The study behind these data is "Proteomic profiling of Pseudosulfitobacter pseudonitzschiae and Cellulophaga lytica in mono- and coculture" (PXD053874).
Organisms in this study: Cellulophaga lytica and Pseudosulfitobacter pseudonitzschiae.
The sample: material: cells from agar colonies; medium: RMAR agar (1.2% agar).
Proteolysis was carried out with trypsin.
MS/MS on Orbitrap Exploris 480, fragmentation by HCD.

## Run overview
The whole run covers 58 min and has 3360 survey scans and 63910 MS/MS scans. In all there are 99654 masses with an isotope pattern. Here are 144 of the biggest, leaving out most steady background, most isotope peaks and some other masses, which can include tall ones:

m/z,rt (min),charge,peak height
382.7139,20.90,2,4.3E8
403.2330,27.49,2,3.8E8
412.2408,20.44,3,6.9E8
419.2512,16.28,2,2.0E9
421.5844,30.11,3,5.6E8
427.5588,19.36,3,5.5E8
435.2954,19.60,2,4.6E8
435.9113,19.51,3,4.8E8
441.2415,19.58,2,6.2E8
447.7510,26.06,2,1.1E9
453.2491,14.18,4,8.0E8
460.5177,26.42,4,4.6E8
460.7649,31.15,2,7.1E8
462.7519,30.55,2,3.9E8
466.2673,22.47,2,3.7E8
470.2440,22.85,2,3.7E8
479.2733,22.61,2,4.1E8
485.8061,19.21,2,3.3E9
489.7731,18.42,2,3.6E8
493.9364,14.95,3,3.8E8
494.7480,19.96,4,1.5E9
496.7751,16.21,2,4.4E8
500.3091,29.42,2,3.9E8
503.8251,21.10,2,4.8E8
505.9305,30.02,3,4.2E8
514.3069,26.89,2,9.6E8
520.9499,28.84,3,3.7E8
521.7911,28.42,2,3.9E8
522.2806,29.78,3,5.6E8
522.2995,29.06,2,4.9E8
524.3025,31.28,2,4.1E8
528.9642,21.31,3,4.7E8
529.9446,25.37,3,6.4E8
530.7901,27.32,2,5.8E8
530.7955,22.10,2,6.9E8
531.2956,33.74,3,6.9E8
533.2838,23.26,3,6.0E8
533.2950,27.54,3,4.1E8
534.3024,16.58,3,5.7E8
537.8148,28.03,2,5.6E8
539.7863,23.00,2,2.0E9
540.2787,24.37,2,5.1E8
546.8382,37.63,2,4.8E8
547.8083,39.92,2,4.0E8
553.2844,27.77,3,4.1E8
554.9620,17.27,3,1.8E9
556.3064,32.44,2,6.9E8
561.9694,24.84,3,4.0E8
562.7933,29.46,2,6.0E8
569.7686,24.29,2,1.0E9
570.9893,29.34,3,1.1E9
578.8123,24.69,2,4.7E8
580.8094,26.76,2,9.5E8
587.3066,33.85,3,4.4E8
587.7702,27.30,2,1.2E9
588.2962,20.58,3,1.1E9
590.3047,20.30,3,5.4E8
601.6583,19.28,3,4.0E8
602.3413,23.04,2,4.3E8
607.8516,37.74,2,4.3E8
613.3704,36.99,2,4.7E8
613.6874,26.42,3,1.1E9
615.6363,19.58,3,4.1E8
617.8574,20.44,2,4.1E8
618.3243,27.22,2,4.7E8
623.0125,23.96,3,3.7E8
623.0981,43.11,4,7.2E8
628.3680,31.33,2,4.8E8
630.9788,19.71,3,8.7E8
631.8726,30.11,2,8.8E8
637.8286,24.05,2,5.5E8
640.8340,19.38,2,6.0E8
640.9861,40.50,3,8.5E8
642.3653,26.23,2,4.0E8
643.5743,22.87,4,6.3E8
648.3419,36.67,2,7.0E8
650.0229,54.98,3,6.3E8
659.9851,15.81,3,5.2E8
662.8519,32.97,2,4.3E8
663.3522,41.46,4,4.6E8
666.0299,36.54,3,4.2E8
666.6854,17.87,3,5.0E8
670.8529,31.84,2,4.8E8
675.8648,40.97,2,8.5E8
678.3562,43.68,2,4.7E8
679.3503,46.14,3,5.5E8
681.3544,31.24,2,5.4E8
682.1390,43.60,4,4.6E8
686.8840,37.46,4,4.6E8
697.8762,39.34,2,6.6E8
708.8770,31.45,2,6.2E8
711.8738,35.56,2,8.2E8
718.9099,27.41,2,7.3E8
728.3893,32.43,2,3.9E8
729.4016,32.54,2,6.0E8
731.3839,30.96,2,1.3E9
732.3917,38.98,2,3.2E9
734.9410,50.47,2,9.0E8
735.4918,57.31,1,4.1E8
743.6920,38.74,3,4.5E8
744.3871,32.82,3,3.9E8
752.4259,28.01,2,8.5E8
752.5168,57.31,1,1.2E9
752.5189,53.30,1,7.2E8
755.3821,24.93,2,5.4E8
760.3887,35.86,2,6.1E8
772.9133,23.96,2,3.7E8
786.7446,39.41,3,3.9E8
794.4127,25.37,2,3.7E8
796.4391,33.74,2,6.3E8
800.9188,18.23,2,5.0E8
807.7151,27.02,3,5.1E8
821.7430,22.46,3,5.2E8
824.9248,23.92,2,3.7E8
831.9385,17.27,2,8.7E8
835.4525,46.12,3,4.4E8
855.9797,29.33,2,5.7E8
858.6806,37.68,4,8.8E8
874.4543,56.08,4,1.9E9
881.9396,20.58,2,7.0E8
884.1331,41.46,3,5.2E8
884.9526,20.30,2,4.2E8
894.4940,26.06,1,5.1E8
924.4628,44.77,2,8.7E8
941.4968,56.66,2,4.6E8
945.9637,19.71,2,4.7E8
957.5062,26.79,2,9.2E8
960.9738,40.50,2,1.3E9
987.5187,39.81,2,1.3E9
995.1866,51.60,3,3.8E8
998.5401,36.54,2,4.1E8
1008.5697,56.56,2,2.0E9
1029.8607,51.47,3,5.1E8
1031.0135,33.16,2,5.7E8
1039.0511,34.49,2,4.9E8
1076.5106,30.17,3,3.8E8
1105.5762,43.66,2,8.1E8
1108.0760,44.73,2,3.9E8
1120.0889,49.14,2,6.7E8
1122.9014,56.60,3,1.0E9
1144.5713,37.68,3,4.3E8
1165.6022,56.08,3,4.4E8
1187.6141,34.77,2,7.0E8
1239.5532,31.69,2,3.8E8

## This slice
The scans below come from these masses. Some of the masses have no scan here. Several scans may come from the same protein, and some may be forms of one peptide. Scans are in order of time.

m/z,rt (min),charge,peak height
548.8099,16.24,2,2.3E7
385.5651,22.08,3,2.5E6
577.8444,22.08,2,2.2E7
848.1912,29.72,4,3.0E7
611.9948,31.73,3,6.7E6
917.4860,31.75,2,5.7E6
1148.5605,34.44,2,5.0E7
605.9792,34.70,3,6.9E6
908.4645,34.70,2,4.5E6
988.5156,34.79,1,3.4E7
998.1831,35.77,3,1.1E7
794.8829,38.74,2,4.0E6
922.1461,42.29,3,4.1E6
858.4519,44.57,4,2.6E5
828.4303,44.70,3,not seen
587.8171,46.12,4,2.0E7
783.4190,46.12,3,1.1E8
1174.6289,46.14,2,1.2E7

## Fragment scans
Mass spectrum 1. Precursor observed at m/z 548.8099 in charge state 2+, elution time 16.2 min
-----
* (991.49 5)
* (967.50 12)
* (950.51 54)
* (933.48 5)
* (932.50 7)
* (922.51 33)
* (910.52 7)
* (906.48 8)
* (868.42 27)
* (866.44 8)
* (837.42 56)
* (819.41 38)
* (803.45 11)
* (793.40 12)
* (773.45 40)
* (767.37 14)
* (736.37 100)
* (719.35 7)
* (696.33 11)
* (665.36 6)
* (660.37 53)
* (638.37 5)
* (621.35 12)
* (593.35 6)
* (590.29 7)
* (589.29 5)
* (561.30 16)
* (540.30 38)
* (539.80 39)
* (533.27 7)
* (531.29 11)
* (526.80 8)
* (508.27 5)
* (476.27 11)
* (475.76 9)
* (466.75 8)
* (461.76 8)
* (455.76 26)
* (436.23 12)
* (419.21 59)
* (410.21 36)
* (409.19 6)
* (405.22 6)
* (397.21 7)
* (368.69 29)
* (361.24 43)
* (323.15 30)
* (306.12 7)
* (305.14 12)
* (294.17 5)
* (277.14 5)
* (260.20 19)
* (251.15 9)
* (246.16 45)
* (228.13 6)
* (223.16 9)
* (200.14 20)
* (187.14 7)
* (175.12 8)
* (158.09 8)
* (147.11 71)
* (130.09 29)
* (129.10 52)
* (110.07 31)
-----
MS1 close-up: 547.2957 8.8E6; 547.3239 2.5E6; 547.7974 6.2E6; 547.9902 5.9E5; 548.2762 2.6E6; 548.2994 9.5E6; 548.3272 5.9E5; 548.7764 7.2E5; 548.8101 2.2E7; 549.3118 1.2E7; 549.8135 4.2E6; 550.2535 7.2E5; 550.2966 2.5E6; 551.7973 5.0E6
Hits:
1) HRDVLDTLK [0.99]
Protein: ATP synthase subunit alpha (atpA, F0RHV5)
Peak identities:
ion	m/z
imm(H)	110.07
y1-18	129.10
y1-17	130.09
y1	147.11
y2	260.20
b2-17	277.14
b2	294.17
y3	361.24
b6^2+	368.69
b3	409.19
b7-18^2+	410.21
b7^2+	419.21
b8-18^2+	466.75
b8^2+	475.76
y4	476.27
precursor-18^2+	539.80
precursor-17^2+	540.30
a5	593.35
b5	621.35
b6-17	719.35
b6	736.37
y7	803.45
b7-18	819.41
b7	837.42
a8	922.51
b8-18	932.50
b8-17	933.48
b8	950.51
Another precursor seems to contribute: NAHIVSLDAR [z=2] - y1 175.12, y2 246.16, b3 323.15, b4 436.23, y5 561.30, y6 660.37, y7 773.45

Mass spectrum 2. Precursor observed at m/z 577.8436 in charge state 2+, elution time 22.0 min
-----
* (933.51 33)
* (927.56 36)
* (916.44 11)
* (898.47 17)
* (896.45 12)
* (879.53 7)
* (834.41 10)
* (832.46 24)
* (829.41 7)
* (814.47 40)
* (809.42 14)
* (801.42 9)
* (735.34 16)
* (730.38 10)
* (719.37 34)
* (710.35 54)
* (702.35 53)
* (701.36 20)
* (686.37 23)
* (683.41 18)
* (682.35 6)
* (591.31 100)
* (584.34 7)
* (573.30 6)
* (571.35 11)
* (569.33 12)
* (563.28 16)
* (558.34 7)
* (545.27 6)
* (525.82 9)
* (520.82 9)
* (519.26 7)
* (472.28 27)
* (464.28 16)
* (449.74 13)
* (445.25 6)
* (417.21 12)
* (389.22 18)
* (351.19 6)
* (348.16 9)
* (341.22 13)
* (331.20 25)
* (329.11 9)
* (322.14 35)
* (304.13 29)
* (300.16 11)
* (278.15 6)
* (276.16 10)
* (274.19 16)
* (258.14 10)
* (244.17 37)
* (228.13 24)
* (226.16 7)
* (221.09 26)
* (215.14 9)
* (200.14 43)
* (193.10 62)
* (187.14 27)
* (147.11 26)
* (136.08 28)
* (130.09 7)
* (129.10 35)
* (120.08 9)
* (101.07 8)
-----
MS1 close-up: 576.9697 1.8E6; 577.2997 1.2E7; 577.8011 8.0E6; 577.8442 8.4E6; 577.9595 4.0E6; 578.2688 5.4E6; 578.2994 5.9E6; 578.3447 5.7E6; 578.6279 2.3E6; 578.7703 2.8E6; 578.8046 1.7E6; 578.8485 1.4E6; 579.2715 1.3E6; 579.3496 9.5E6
Hits:
1) NLLKN(deam)VPVEK [0.99]
Protein: ATP synthase subunit alpha (atpA, F0RHV5)
Peak identities:
ion	m/z
y1-18	129.10
y1-17	130.09
y1	147.11
a2	200.14
b2	228.13
y2-18	258.14
y2	276.16
b3	341.22
y8^2+	464.28
y4	472.28
y9^2+	520.82
precursor-17^2+	569.33
y5	571.35
b5	584.34
b6	683.41
y6	686.37
y7	814.47
b8	879.53
y8	927.56

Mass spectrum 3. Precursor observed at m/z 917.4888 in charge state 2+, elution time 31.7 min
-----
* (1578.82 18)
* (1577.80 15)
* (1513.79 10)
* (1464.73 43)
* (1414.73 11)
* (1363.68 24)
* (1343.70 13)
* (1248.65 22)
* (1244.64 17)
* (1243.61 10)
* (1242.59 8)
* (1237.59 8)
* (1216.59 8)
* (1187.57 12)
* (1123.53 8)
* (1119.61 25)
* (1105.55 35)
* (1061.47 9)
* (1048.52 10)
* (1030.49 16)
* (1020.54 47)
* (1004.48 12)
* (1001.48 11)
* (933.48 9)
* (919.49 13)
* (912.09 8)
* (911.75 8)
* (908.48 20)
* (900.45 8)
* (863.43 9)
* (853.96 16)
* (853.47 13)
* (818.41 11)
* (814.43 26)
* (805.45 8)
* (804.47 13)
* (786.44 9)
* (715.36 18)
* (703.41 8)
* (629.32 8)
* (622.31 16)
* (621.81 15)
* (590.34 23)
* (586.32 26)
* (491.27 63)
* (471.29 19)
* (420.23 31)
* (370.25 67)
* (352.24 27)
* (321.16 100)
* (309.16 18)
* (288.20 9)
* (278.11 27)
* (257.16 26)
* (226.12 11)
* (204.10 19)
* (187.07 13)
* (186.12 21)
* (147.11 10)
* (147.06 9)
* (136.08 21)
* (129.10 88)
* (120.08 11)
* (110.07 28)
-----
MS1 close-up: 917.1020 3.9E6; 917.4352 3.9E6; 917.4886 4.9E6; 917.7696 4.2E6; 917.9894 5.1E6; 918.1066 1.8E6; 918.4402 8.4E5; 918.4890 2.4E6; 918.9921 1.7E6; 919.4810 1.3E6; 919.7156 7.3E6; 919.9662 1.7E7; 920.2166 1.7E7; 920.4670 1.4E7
Hits:
1) AGKLTDEVTDTLVAVC[+71.0371]K [0.90]
Protein: ATP synthase subunit alpha (atpA, F0RHV5)
Peak identities:
ion	m/z
y1-18	129.10
y1	147.11
GK internal	186.12
b3	257.16
y2	321.16
b4-18	352.24
b4	370.25
y3	420.23
b5	471.29
y4	491.27
b6	586.32
y5	590.34
y6	703.41
b7	715.36
y7-18	786.44
y7	804.47
b8	814.43
y15^2+	853.47
precursor-18^2+	908.48
y8	919.49
y9	1020.54
b10	1030.49
y10	1119.61
b12	1244.64
y11	1248.65
b13	1343.70
y12	1363.68
b14	1414.73
y13	1464.73
b15	1513.79
y14	1577.80

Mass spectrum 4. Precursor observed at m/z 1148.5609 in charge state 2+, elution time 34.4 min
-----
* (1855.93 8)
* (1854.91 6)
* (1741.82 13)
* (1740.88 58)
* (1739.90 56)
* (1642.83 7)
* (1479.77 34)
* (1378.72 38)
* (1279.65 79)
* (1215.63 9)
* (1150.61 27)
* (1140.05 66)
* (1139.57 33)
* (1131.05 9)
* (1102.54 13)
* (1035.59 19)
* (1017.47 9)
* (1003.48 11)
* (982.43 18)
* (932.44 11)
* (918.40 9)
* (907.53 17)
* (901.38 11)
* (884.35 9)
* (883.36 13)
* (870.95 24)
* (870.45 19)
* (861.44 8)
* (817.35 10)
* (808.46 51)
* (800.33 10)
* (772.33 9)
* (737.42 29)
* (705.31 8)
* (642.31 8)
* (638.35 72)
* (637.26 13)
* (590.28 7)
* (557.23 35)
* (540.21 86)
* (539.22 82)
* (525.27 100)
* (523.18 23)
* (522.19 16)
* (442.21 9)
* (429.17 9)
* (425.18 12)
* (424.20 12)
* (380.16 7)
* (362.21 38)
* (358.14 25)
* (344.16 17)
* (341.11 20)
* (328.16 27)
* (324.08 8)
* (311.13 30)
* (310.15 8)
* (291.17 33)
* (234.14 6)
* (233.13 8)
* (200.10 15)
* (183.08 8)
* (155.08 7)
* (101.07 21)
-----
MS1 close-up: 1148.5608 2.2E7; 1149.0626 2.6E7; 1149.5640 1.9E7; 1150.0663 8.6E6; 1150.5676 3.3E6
Hits:
1) QAQNDPYTVEDQVAVIYAGSK [0.99]
Protein: ATP synthase subunit alpha (atpA, F0RHV5)
Peak identities:
ion	m/z
a1	101.07
b2-17	183.08
b2	200.10
y2	234.14
y3	291.17
b3-18	310.15
b3-17	311.13
b3	328.16
QND internal	358.14
y4	362.21
b4-18	424.20
b4-17	425.18
AQND internal	429.17
b4	442.21
y5	525.27
b5-18	539.22
b5-17	540.21
b5	557.23
PYTVE internal	590.28
b6-17	637.26
y6	638.35
PYTVED internal	705.31
y7	737.42
b7-17	800.33
y8	808.46
b7	817.35
y16-18^2+	861.44
y16^2+	870.45
y16^2+ isotope	870.95
b8-17	901.38
y9	907.53
b8	918.40
b9	1017.47
y10	1035.59
precursor-18^2+	1139.57
precursor-17^2+	1140.05
y11	1150.61
y12	1279.65
y13	1378.72
y14	1479.77
y15	1642.83
y16	1739.90
y17	1854.91
y17 isotope	1855.93

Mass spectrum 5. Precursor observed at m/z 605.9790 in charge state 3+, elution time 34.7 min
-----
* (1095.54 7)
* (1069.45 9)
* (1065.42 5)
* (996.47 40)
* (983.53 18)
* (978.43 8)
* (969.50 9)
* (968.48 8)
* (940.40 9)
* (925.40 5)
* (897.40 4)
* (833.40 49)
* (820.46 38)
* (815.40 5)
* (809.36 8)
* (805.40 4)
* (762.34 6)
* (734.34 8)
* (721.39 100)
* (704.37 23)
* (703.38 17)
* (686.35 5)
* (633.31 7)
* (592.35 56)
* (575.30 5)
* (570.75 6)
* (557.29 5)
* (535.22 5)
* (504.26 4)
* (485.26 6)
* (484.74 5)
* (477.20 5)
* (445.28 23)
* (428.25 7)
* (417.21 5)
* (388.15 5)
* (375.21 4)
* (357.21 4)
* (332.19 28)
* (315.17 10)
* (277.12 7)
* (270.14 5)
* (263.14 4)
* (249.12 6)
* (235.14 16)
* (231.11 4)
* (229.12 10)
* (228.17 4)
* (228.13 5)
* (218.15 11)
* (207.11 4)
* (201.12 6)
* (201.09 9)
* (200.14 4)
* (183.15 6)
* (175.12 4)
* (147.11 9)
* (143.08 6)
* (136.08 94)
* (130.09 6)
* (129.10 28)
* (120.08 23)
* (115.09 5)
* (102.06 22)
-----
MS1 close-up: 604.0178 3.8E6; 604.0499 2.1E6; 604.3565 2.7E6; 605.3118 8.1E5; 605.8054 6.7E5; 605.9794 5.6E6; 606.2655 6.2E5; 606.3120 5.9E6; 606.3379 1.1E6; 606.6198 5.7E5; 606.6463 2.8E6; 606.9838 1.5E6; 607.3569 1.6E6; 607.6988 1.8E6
Hits:
1) VKEFEAEYVEFLNAK [0.99]
Protein: ATP synthase subunit alpha (atpA, F0RHV5)
Peak identities:
ion	m/z
imm(E)	102.06
imm(F)	120.08
y1-18	129.10
y1-17	130.09
imm(Y)	136.08
y1	147.11
y2-18	200.14
EA internal	201.09
y2-17	201.12
y2	218.15
LN internal	228.13
b2	228.17
VE internal	229.12
YV-28 internal	235.14
EF-28 internal	249.12
YV internal	263.14
EF internal	277.12
y3-17	315.17
y3	332.19
b3	357.21
b7^2+	417.21
y4-17	428.25
y4	445.28
EFEA internal	477.20
y5	592.35
b6-18	686.35
y6-18	703.38
b6	704.37
y6	721.39
b7-18	815.40
y7	820.46
b7	833.40
y8	983.53
b8	996.47
b9	1095.54

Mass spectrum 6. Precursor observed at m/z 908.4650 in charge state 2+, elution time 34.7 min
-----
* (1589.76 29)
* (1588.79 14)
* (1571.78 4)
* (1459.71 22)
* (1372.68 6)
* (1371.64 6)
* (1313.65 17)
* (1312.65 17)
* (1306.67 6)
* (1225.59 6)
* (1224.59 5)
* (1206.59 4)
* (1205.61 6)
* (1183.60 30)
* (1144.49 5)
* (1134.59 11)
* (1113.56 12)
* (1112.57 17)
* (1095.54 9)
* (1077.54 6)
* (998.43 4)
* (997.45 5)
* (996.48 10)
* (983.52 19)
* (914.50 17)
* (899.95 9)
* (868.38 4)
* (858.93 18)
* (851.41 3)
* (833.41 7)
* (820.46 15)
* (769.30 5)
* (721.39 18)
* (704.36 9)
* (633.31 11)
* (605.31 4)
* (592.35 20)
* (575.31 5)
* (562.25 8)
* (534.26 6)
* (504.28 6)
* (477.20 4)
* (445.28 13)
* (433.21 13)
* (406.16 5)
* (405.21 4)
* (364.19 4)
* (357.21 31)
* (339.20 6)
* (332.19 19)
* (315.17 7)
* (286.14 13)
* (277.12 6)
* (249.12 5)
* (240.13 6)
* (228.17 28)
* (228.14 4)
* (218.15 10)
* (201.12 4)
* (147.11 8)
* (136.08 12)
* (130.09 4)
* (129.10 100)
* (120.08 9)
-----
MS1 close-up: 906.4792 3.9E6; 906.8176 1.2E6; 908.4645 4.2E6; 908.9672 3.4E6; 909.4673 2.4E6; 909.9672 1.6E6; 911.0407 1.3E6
The same neutral mass as scan 5, in a different charge state and at about the same time. Shared peaks include scan 5's y1, y2, y3, y4, y5, y6, y7 and y8.
Hits:
1) VKEFEAEYVEFLNAK [0.99]
Protein: ATP synthase subunit alpha (atpA, F0RHV5)
Peak identities:
ion	m/z
imm(F)	120.08
y1-18	129.10
y1-17	130.09
imm(Y)	136.08
y1	147.11
y2-17	201.12
y2	218.15
b2	228.17
EF-28 internal	249.12
EF internal	277.12
y3-17	315.17
y3	332.19
b3-18	339.20
b3	357.21
KEF internal	405.21
EFE internal	406.16
y4	445.28
EFEA internal	477.20
b4	504.28
KEFE internal	534.26
y5	592.35
b6	704.36
y6	721.39
y7	820.46
b7	833.41
y14^2+	858.93
precursor-17^2+	899.95
y8	983.52
b8	996.48
b9-18	1077.54
b9	1095.54
y9	1112.57
y10	1183.60
b10	1224.59
b10 isotope	1225.59
y11	1312.65
y11 isotope	1313.65
b11	1371.64
y12	1459.71

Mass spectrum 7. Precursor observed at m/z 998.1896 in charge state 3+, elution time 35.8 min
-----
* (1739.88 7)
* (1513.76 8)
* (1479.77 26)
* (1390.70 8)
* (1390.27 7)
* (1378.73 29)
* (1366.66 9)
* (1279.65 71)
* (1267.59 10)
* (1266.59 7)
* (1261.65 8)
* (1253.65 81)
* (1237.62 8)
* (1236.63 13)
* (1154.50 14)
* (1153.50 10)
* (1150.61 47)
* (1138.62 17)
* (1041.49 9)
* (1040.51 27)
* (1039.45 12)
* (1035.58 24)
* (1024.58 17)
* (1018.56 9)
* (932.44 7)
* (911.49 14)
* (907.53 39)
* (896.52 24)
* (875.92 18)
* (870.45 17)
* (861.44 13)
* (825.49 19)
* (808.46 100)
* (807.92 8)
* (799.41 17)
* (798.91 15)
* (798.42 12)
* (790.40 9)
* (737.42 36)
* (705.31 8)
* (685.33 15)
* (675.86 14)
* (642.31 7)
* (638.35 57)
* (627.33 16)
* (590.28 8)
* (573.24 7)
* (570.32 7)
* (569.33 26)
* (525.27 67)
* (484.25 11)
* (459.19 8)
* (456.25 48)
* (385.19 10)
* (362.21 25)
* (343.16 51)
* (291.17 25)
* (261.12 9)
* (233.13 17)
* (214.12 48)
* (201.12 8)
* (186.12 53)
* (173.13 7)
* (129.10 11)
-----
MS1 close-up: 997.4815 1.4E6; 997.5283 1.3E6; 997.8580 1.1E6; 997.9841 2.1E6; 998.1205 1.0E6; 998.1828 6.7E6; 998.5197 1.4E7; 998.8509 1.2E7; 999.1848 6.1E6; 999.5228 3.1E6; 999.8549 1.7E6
Compared with scan 4, the neutral mass is about 696.44 Da heavier. Recurring here: that scan's y9, y10, y11, y12, y13, y14, y16 and y16^2+. Moved by the same mass: that scan's b2 to 896.52 (b8 here), b3 to 1024.58 (b9 here), b4 to 1138.62 (b10 here), b5 to 1253.65 (b11 here), b7 to 1513.76 (b13 here).
Hits:
1) NVEILKQAQNDPYTVEDQVAVIYAGSK [0.90]
Protein: ATP synthase subunit alpha (atpA, F0RHV5)
Peak identities:
ion	m/z
y1-18	129.10
TV-28 internal	173.13
a2	186.12
TV internal	201.12
b2	214.12
PY-28 internal	233.13
PY internal	261.12
y3	291.17
b3	343.16
b4	456.25
y5	525.27
b5	569.33
PYTVE internal	590.28
b11^2+	627.33
y6	638.35
b12^2+	675.86
PYTVED internal	705.31
y7	737.42
b14-18^2+	798.91
b14-18^2+ isotope	799.41
y8	808.46
b7	825.49
y16-18^2+	861.44
y16^2+	870.45
b8	896.52
y9	907.53
y10-17	1018.56
b9	1024.58
y10	1035.58
b10	1138.62
y11	1150.61
b11-17	1236.63
b11	1253.65
y12-18	1261.65
y12	1279.65
y13	1378.73
y14	1479.77
b13	1513.76
y16	1739.88

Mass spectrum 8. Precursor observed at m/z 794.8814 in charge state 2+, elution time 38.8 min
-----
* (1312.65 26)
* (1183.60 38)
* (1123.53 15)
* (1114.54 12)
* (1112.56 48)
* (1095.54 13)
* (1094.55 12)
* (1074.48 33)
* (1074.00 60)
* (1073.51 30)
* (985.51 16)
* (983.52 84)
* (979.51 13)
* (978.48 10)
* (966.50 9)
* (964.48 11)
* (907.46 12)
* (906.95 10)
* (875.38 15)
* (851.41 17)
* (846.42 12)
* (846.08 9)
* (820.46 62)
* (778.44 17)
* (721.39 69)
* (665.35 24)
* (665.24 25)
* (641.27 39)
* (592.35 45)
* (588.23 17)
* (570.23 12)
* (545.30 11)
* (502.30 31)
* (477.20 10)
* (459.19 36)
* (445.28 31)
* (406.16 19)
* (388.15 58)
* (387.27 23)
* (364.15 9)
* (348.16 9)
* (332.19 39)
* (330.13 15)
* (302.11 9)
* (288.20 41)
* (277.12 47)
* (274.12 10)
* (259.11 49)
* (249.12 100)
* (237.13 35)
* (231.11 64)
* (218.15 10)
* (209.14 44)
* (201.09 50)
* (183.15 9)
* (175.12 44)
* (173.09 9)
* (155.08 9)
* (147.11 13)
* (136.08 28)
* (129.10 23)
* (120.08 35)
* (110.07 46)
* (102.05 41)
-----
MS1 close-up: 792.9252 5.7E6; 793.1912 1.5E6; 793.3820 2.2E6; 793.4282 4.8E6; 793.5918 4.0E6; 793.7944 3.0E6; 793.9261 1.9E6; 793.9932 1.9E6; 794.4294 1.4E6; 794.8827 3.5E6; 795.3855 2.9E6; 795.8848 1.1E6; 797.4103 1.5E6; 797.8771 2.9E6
Relative to scan 5, the neutral mass is about 227.17 Da lighter. Recurring here: scan 5's y1, y2, y3, y4, y5, y6, y7 and y8. Moved by the same mass: scan 5's b6 to 477.20 (b4 here).
Hits:
1) EFEAEYVEFLNAK [0.99]
Protein: ATP synthase subunit alpha (atpA, F0RHV5)
Peak identities:
ion	m/z
a1	102.05
imm(F)	120.08
y1-18	129.10
imm(Y)	136.08
y1	147.11
EA-28 internal	173.09
EA internal	201.09
y2	218.15
a2	249.12
b2-18	259.11
b2	277.12
EAE internal	330.13
y3	332.19
FEA internal	348.16
AEY internal	364.15
b3-18	388.15
b3	406.16
y4	445.28
b4-18	459.19
b4	477.20
b5-18	588.23
y5	592.35
y6	721.39
y7	820.46
y8-17	966.50
y8	983.52
y9-18	1094.55
y9-17	1095.54
y9	1112.56
y10	1183.60
y11	1312.65

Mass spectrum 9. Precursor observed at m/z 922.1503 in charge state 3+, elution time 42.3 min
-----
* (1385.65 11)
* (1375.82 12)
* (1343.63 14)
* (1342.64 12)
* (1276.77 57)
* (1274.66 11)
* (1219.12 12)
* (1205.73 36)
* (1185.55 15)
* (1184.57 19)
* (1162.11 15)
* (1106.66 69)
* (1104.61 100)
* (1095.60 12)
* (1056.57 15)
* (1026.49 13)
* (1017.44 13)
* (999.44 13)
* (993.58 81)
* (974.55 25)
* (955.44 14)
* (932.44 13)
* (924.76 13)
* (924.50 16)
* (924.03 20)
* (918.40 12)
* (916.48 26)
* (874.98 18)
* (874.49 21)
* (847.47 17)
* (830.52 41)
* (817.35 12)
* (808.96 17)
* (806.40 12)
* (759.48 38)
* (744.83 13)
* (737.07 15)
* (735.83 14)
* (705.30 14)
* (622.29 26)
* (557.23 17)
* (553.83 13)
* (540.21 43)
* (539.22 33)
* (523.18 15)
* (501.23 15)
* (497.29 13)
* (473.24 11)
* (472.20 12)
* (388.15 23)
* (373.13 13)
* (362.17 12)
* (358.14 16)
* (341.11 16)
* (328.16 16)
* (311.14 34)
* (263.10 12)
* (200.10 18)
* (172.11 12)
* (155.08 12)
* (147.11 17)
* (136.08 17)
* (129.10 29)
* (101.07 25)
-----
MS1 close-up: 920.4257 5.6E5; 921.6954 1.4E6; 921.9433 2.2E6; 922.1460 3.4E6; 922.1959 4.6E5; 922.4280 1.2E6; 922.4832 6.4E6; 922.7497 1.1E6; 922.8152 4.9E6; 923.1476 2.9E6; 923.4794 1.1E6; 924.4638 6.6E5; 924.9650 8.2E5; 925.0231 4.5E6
Relative to scan 4, the neutral mass is about 468.32 Da heavier. Recurring here: that scan's b2, b3, b5, b7 and b8. Moved by the same mass: that scan's y3 to 759.48 (y7 here), y4 to 830.52 (y8 here), y5 to 993.58 (y9 here), y6 to 1106.66 (y10 here), y7 to 1205.73 (y11 here).
Hits:
1) QAQNDPYTVEDQVAVIYAGSKNLLK [0.99]
Protein: ATP synthase subunit alpha (atpA, F0RHV5)
Peak identities:
ion	m/z
a1	101.07
y1-18	129.10
imm(Y)	136.08
y1	147.11
a2	172.11
b2	200.10
b3-17	311.14
b3	328.16
QND internal	358.14
PYT internal	362.17
EDQ internal	373.13
VEDQ internal	472.20
y9^2+	497.29
b5-18	539.22
b5-17	540.21
y10^2+	553.83
b5	557.23
y7	759.48
b7	817.35
y8	830.52
y16^2+	874.49
precursor-17^3+	916.48
b8	918.40
y17^2+	924.03
y18^2+	974.55
y9	993.58
b9-18	999.44
y20-18^2+	1095.60
y20^2+	1104.61
y10	1106.66
y21^2+	1162.11
y11	1205.73
y22^2+	1219.12
y23-17^2+	1274.66
y12	1276.77
y13	1375.82

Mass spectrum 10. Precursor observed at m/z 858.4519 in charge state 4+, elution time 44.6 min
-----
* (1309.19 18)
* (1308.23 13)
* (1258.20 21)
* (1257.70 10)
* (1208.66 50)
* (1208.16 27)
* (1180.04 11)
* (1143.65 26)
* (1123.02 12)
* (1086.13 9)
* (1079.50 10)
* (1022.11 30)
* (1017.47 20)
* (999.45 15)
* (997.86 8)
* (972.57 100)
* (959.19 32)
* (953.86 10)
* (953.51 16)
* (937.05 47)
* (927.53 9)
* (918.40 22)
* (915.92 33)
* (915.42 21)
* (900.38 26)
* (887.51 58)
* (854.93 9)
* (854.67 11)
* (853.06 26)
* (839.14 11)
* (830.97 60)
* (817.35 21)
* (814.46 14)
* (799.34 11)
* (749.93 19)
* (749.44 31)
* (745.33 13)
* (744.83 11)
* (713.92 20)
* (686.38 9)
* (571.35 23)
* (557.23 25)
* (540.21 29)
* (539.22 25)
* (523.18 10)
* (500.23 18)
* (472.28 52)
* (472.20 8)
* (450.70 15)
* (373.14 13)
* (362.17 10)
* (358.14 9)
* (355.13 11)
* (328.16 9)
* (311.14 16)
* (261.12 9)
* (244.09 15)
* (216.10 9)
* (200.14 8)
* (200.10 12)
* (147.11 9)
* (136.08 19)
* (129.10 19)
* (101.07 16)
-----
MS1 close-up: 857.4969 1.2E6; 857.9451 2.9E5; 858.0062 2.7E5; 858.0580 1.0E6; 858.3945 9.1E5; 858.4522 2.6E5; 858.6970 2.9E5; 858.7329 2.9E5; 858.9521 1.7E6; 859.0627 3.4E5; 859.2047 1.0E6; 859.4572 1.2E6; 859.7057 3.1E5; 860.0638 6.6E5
Against scan 9, this peptide measures about 666.35 Da heavier. The peaks in common include that scan's b2, b3, b5, b7, b8 and y1.
Hits:
1) QAQNDPYTVEDQVAVIYAGSKNLLKNVPVEK [0.90]
Protein: ATP synthase subunit alpha (atpA, F0RHV5)
Peak identities:
ion	m/z
a1	101.07
y1-18	129.10
imm(Y)	136.08
y1	147.11
b2	200.10
AGS internal	216.10
b3-17	311.14
b3	328.16
EDQ-18 internal	355.13
QND internal	358.14
PYT internal	362.17
EDQ internal	373.14
VEDQ internal	472.20
y4	472.28
b5-18	539.22
b5-17	540.21
b5	557.23
y5	571.35
b7-18	799.34
b7	817.35
b8-18	900.38
b8	918.40
y17-18^2+	927.53
b9-18	999.45
b9	1017.47

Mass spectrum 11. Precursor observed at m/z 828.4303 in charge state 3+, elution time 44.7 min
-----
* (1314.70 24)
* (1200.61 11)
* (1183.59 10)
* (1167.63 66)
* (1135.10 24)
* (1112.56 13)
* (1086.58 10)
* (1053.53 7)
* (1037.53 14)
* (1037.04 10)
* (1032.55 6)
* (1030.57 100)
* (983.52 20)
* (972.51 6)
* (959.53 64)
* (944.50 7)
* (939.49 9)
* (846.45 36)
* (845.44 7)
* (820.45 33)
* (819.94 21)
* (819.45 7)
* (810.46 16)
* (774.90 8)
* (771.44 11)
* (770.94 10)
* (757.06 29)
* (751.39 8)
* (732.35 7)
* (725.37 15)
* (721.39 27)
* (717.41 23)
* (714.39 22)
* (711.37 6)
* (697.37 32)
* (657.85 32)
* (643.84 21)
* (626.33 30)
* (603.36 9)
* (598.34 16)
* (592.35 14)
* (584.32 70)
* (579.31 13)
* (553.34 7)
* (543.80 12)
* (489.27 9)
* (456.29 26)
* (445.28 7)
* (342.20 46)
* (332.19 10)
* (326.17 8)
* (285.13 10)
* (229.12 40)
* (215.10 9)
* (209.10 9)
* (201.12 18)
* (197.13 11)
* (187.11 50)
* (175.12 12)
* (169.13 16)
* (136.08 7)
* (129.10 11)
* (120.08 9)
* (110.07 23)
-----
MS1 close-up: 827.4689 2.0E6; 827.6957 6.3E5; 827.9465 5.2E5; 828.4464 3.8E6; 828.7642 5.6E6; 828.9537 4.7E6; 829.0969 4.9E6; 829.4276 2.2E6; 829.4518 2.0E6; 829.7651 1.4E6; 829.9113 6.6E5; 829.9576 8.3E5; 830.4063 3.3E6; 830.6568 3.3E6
Against scan 6, the neutral mass is about 667.35 Da heavier. Recurring here: that scan's y3, y4, y5, y6, y7, y8, y9 and y10.
Hits:
1) N(deam)VPVEKVKEFEAEYVEFLNAK [0.95]
Protein: ATP synthase subunit alpha (atpA, F0RHV5)
Peak identities:
ion	m/z
imm(F)	120.08
y1-18	129.10
imm(Y)	136.08
a2	187.11
y2-17	201.12
b2	215.10
b6-17^2+	326.17
y3	332.19
y4	445.28
VEFL internal	489.27
PVEKV internal	553.34
y5	592.35
y6	721.39
y19^3+	757.06
y7	820.45
y16^2+	972.51
y8	983.52
y17^2+	1037.04
y18^2+	1086.58
y9	1112.56
y19^2+	1135.10
y10	1183.59

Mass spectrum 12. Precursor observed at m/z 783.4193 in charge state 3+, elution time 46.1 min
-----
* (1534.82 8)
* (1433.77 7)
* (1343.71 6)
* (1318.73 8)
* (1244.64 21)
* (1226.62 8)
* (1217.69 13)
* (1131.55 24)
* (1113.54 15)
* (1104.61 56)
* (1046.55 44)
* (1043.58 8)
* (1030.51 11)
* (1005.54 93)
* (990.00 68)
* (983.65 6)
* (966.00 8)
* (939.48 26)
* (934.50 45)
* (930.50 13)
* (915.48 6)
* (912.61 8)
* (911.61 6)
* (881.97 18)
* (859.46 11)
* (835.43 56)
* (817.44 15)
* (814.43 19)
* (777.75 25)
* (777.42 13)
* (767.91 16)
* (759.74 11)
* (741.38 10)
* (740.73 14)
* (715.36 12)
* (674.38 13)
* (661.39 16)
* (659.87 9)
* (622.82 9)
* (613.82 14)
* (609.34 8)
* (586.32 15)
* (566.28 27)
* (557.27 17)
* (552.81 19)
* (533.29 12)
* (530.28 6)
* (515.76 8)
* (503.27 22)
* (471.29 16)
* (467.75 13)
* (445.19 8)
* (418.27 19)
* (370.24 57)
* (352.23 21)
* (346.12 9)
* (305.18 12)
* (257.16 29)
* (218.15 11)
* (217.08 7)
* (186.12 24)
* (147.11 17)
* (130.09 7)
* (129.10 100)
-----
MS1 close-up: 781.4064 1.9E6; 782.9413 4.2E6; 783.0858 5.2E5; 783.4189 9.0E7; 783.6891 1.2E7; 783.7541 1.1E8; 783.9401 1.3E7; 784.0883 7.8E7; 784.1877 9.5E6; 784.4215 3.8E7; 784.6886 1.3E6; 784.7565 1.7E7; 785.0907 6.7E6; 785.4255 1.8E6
Compared with scan 3, this peptide measures about 514.27 Da heavier. The peaks in common include scan 3's b5, b6, b7, b8, b10, b12, b13 and y1. Shifted by that mass: scan 3's y2 to 835.43 (y7 here), y3 to 934.50 (y8 here), y4 to 1005.54 (y9 here), y5 to 1104.61 (y10 here), y6 to 1217.69 (y11 here).
Hits:
1) AGKLTDEVTDTLVAVC[+71.0371]KDLSAK [0.90]
Protein: ATP synthase subunit alpha (atpA, F0RHV5)
Peak identities:
ion	m/z
y1-18	129.10
y1-17	130.09
y1	147.11
GK internal	186.12
TD internal	217.08
y2	218.15
b3	257.16
y3	305.18
TDE internal	346.12
b4-18	352.23
b4	370.24
TDEV internal	445.19
y8^2+	467.75
b5	471.29
y9^2+	503.27
b10^2+	515.76
y5	533.29
y10^2+	552.81
b11-18^2+	557.27
b11^2+	566.28
b6	586.32
b12-18^2+	613.82
b12^2+	622.82
y12^2+	659.87
y6	661.39
b7	715.36
y20^3+	740.73
y21^3+	759.74
y14^2+	767.91
precursor-18^3+	777.42
precursor-17^3+	777.75
b8	814.43
y15^2+	817.44
y7	835.43
y16^2+	881.97
b9	915.48
y8	934.50
y17^2+	939.48
b18^2+	966.00
y18^2+	990.00
y9	1005.54
b10	1030.51
y19^2+	1046.55
y10	1104.61
b11-18	1113.54
b11	1131.55
y11	1217.69
b12-18	1226.62
b12	1244.64
y12	1318.73
b13	1343.71
y13	1433.77
y14	1534.82

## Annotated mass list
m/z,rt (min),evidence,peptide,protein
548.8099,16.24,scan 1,HRDVLDTLK,atpA
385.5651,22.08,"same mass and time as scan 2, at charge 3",NLLKN(deam)VPVEK,atpA
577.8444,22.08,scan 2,NLLKN(deam)VPVEK,atpA
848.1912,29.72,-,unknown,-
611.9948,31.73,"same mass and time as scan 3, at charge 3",AGKLTDEVTDTLVAVC[+71.0371]K,atpA
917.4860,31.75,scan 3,AGKLTDEVTDTLVAVC[+71.0371]K,atpA
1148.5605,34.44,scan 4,QAQNDPYTVEDQVAVIYAGSK,atpA
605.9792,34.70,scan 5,VKEFEAEYVEFLNAK,atpA
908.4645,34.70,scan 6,VKEFEAEYVEFLNAK,atpA
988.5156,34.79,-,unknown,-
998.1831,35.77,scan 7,NVEILKQAQNDPYTVEDQVAVIYAGSK,atpA
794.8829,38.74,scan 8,EFEAEYVEFLNAK,atpA
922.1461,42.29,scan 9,QAQNDPYTVEDQVAVIYAGSKNLLK,atpA
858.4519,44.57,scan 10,QAQNDPYTVEDQVAVIYAGSKNLLKNVPVEK,atpA
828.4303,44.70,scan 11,N(deam)VPVEKVKEFEAEYVEFLNAK,atpA
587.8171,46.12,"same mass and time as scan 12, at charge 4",AGKLTDEVTDTLVAVC[+71.0371]KDLSAK,atpA
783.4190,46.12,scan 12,AGKLTDEVTDTLVAVC[+71.0371]KDLSAK,atpA
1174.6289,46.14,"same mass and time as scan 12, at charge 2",AGKLTDEVTDTLVAVC[+71.0371]KDLSAK,atpA

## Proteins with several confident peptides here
- Scans 1, 2, 3, 4, 5, 6, 7, 8, 9, 10, 11 and 12: 11 peptides of ATP synthase subunit alpha (atpA, F0RHV5). These scans cover residues 441-523 of its 526 residues.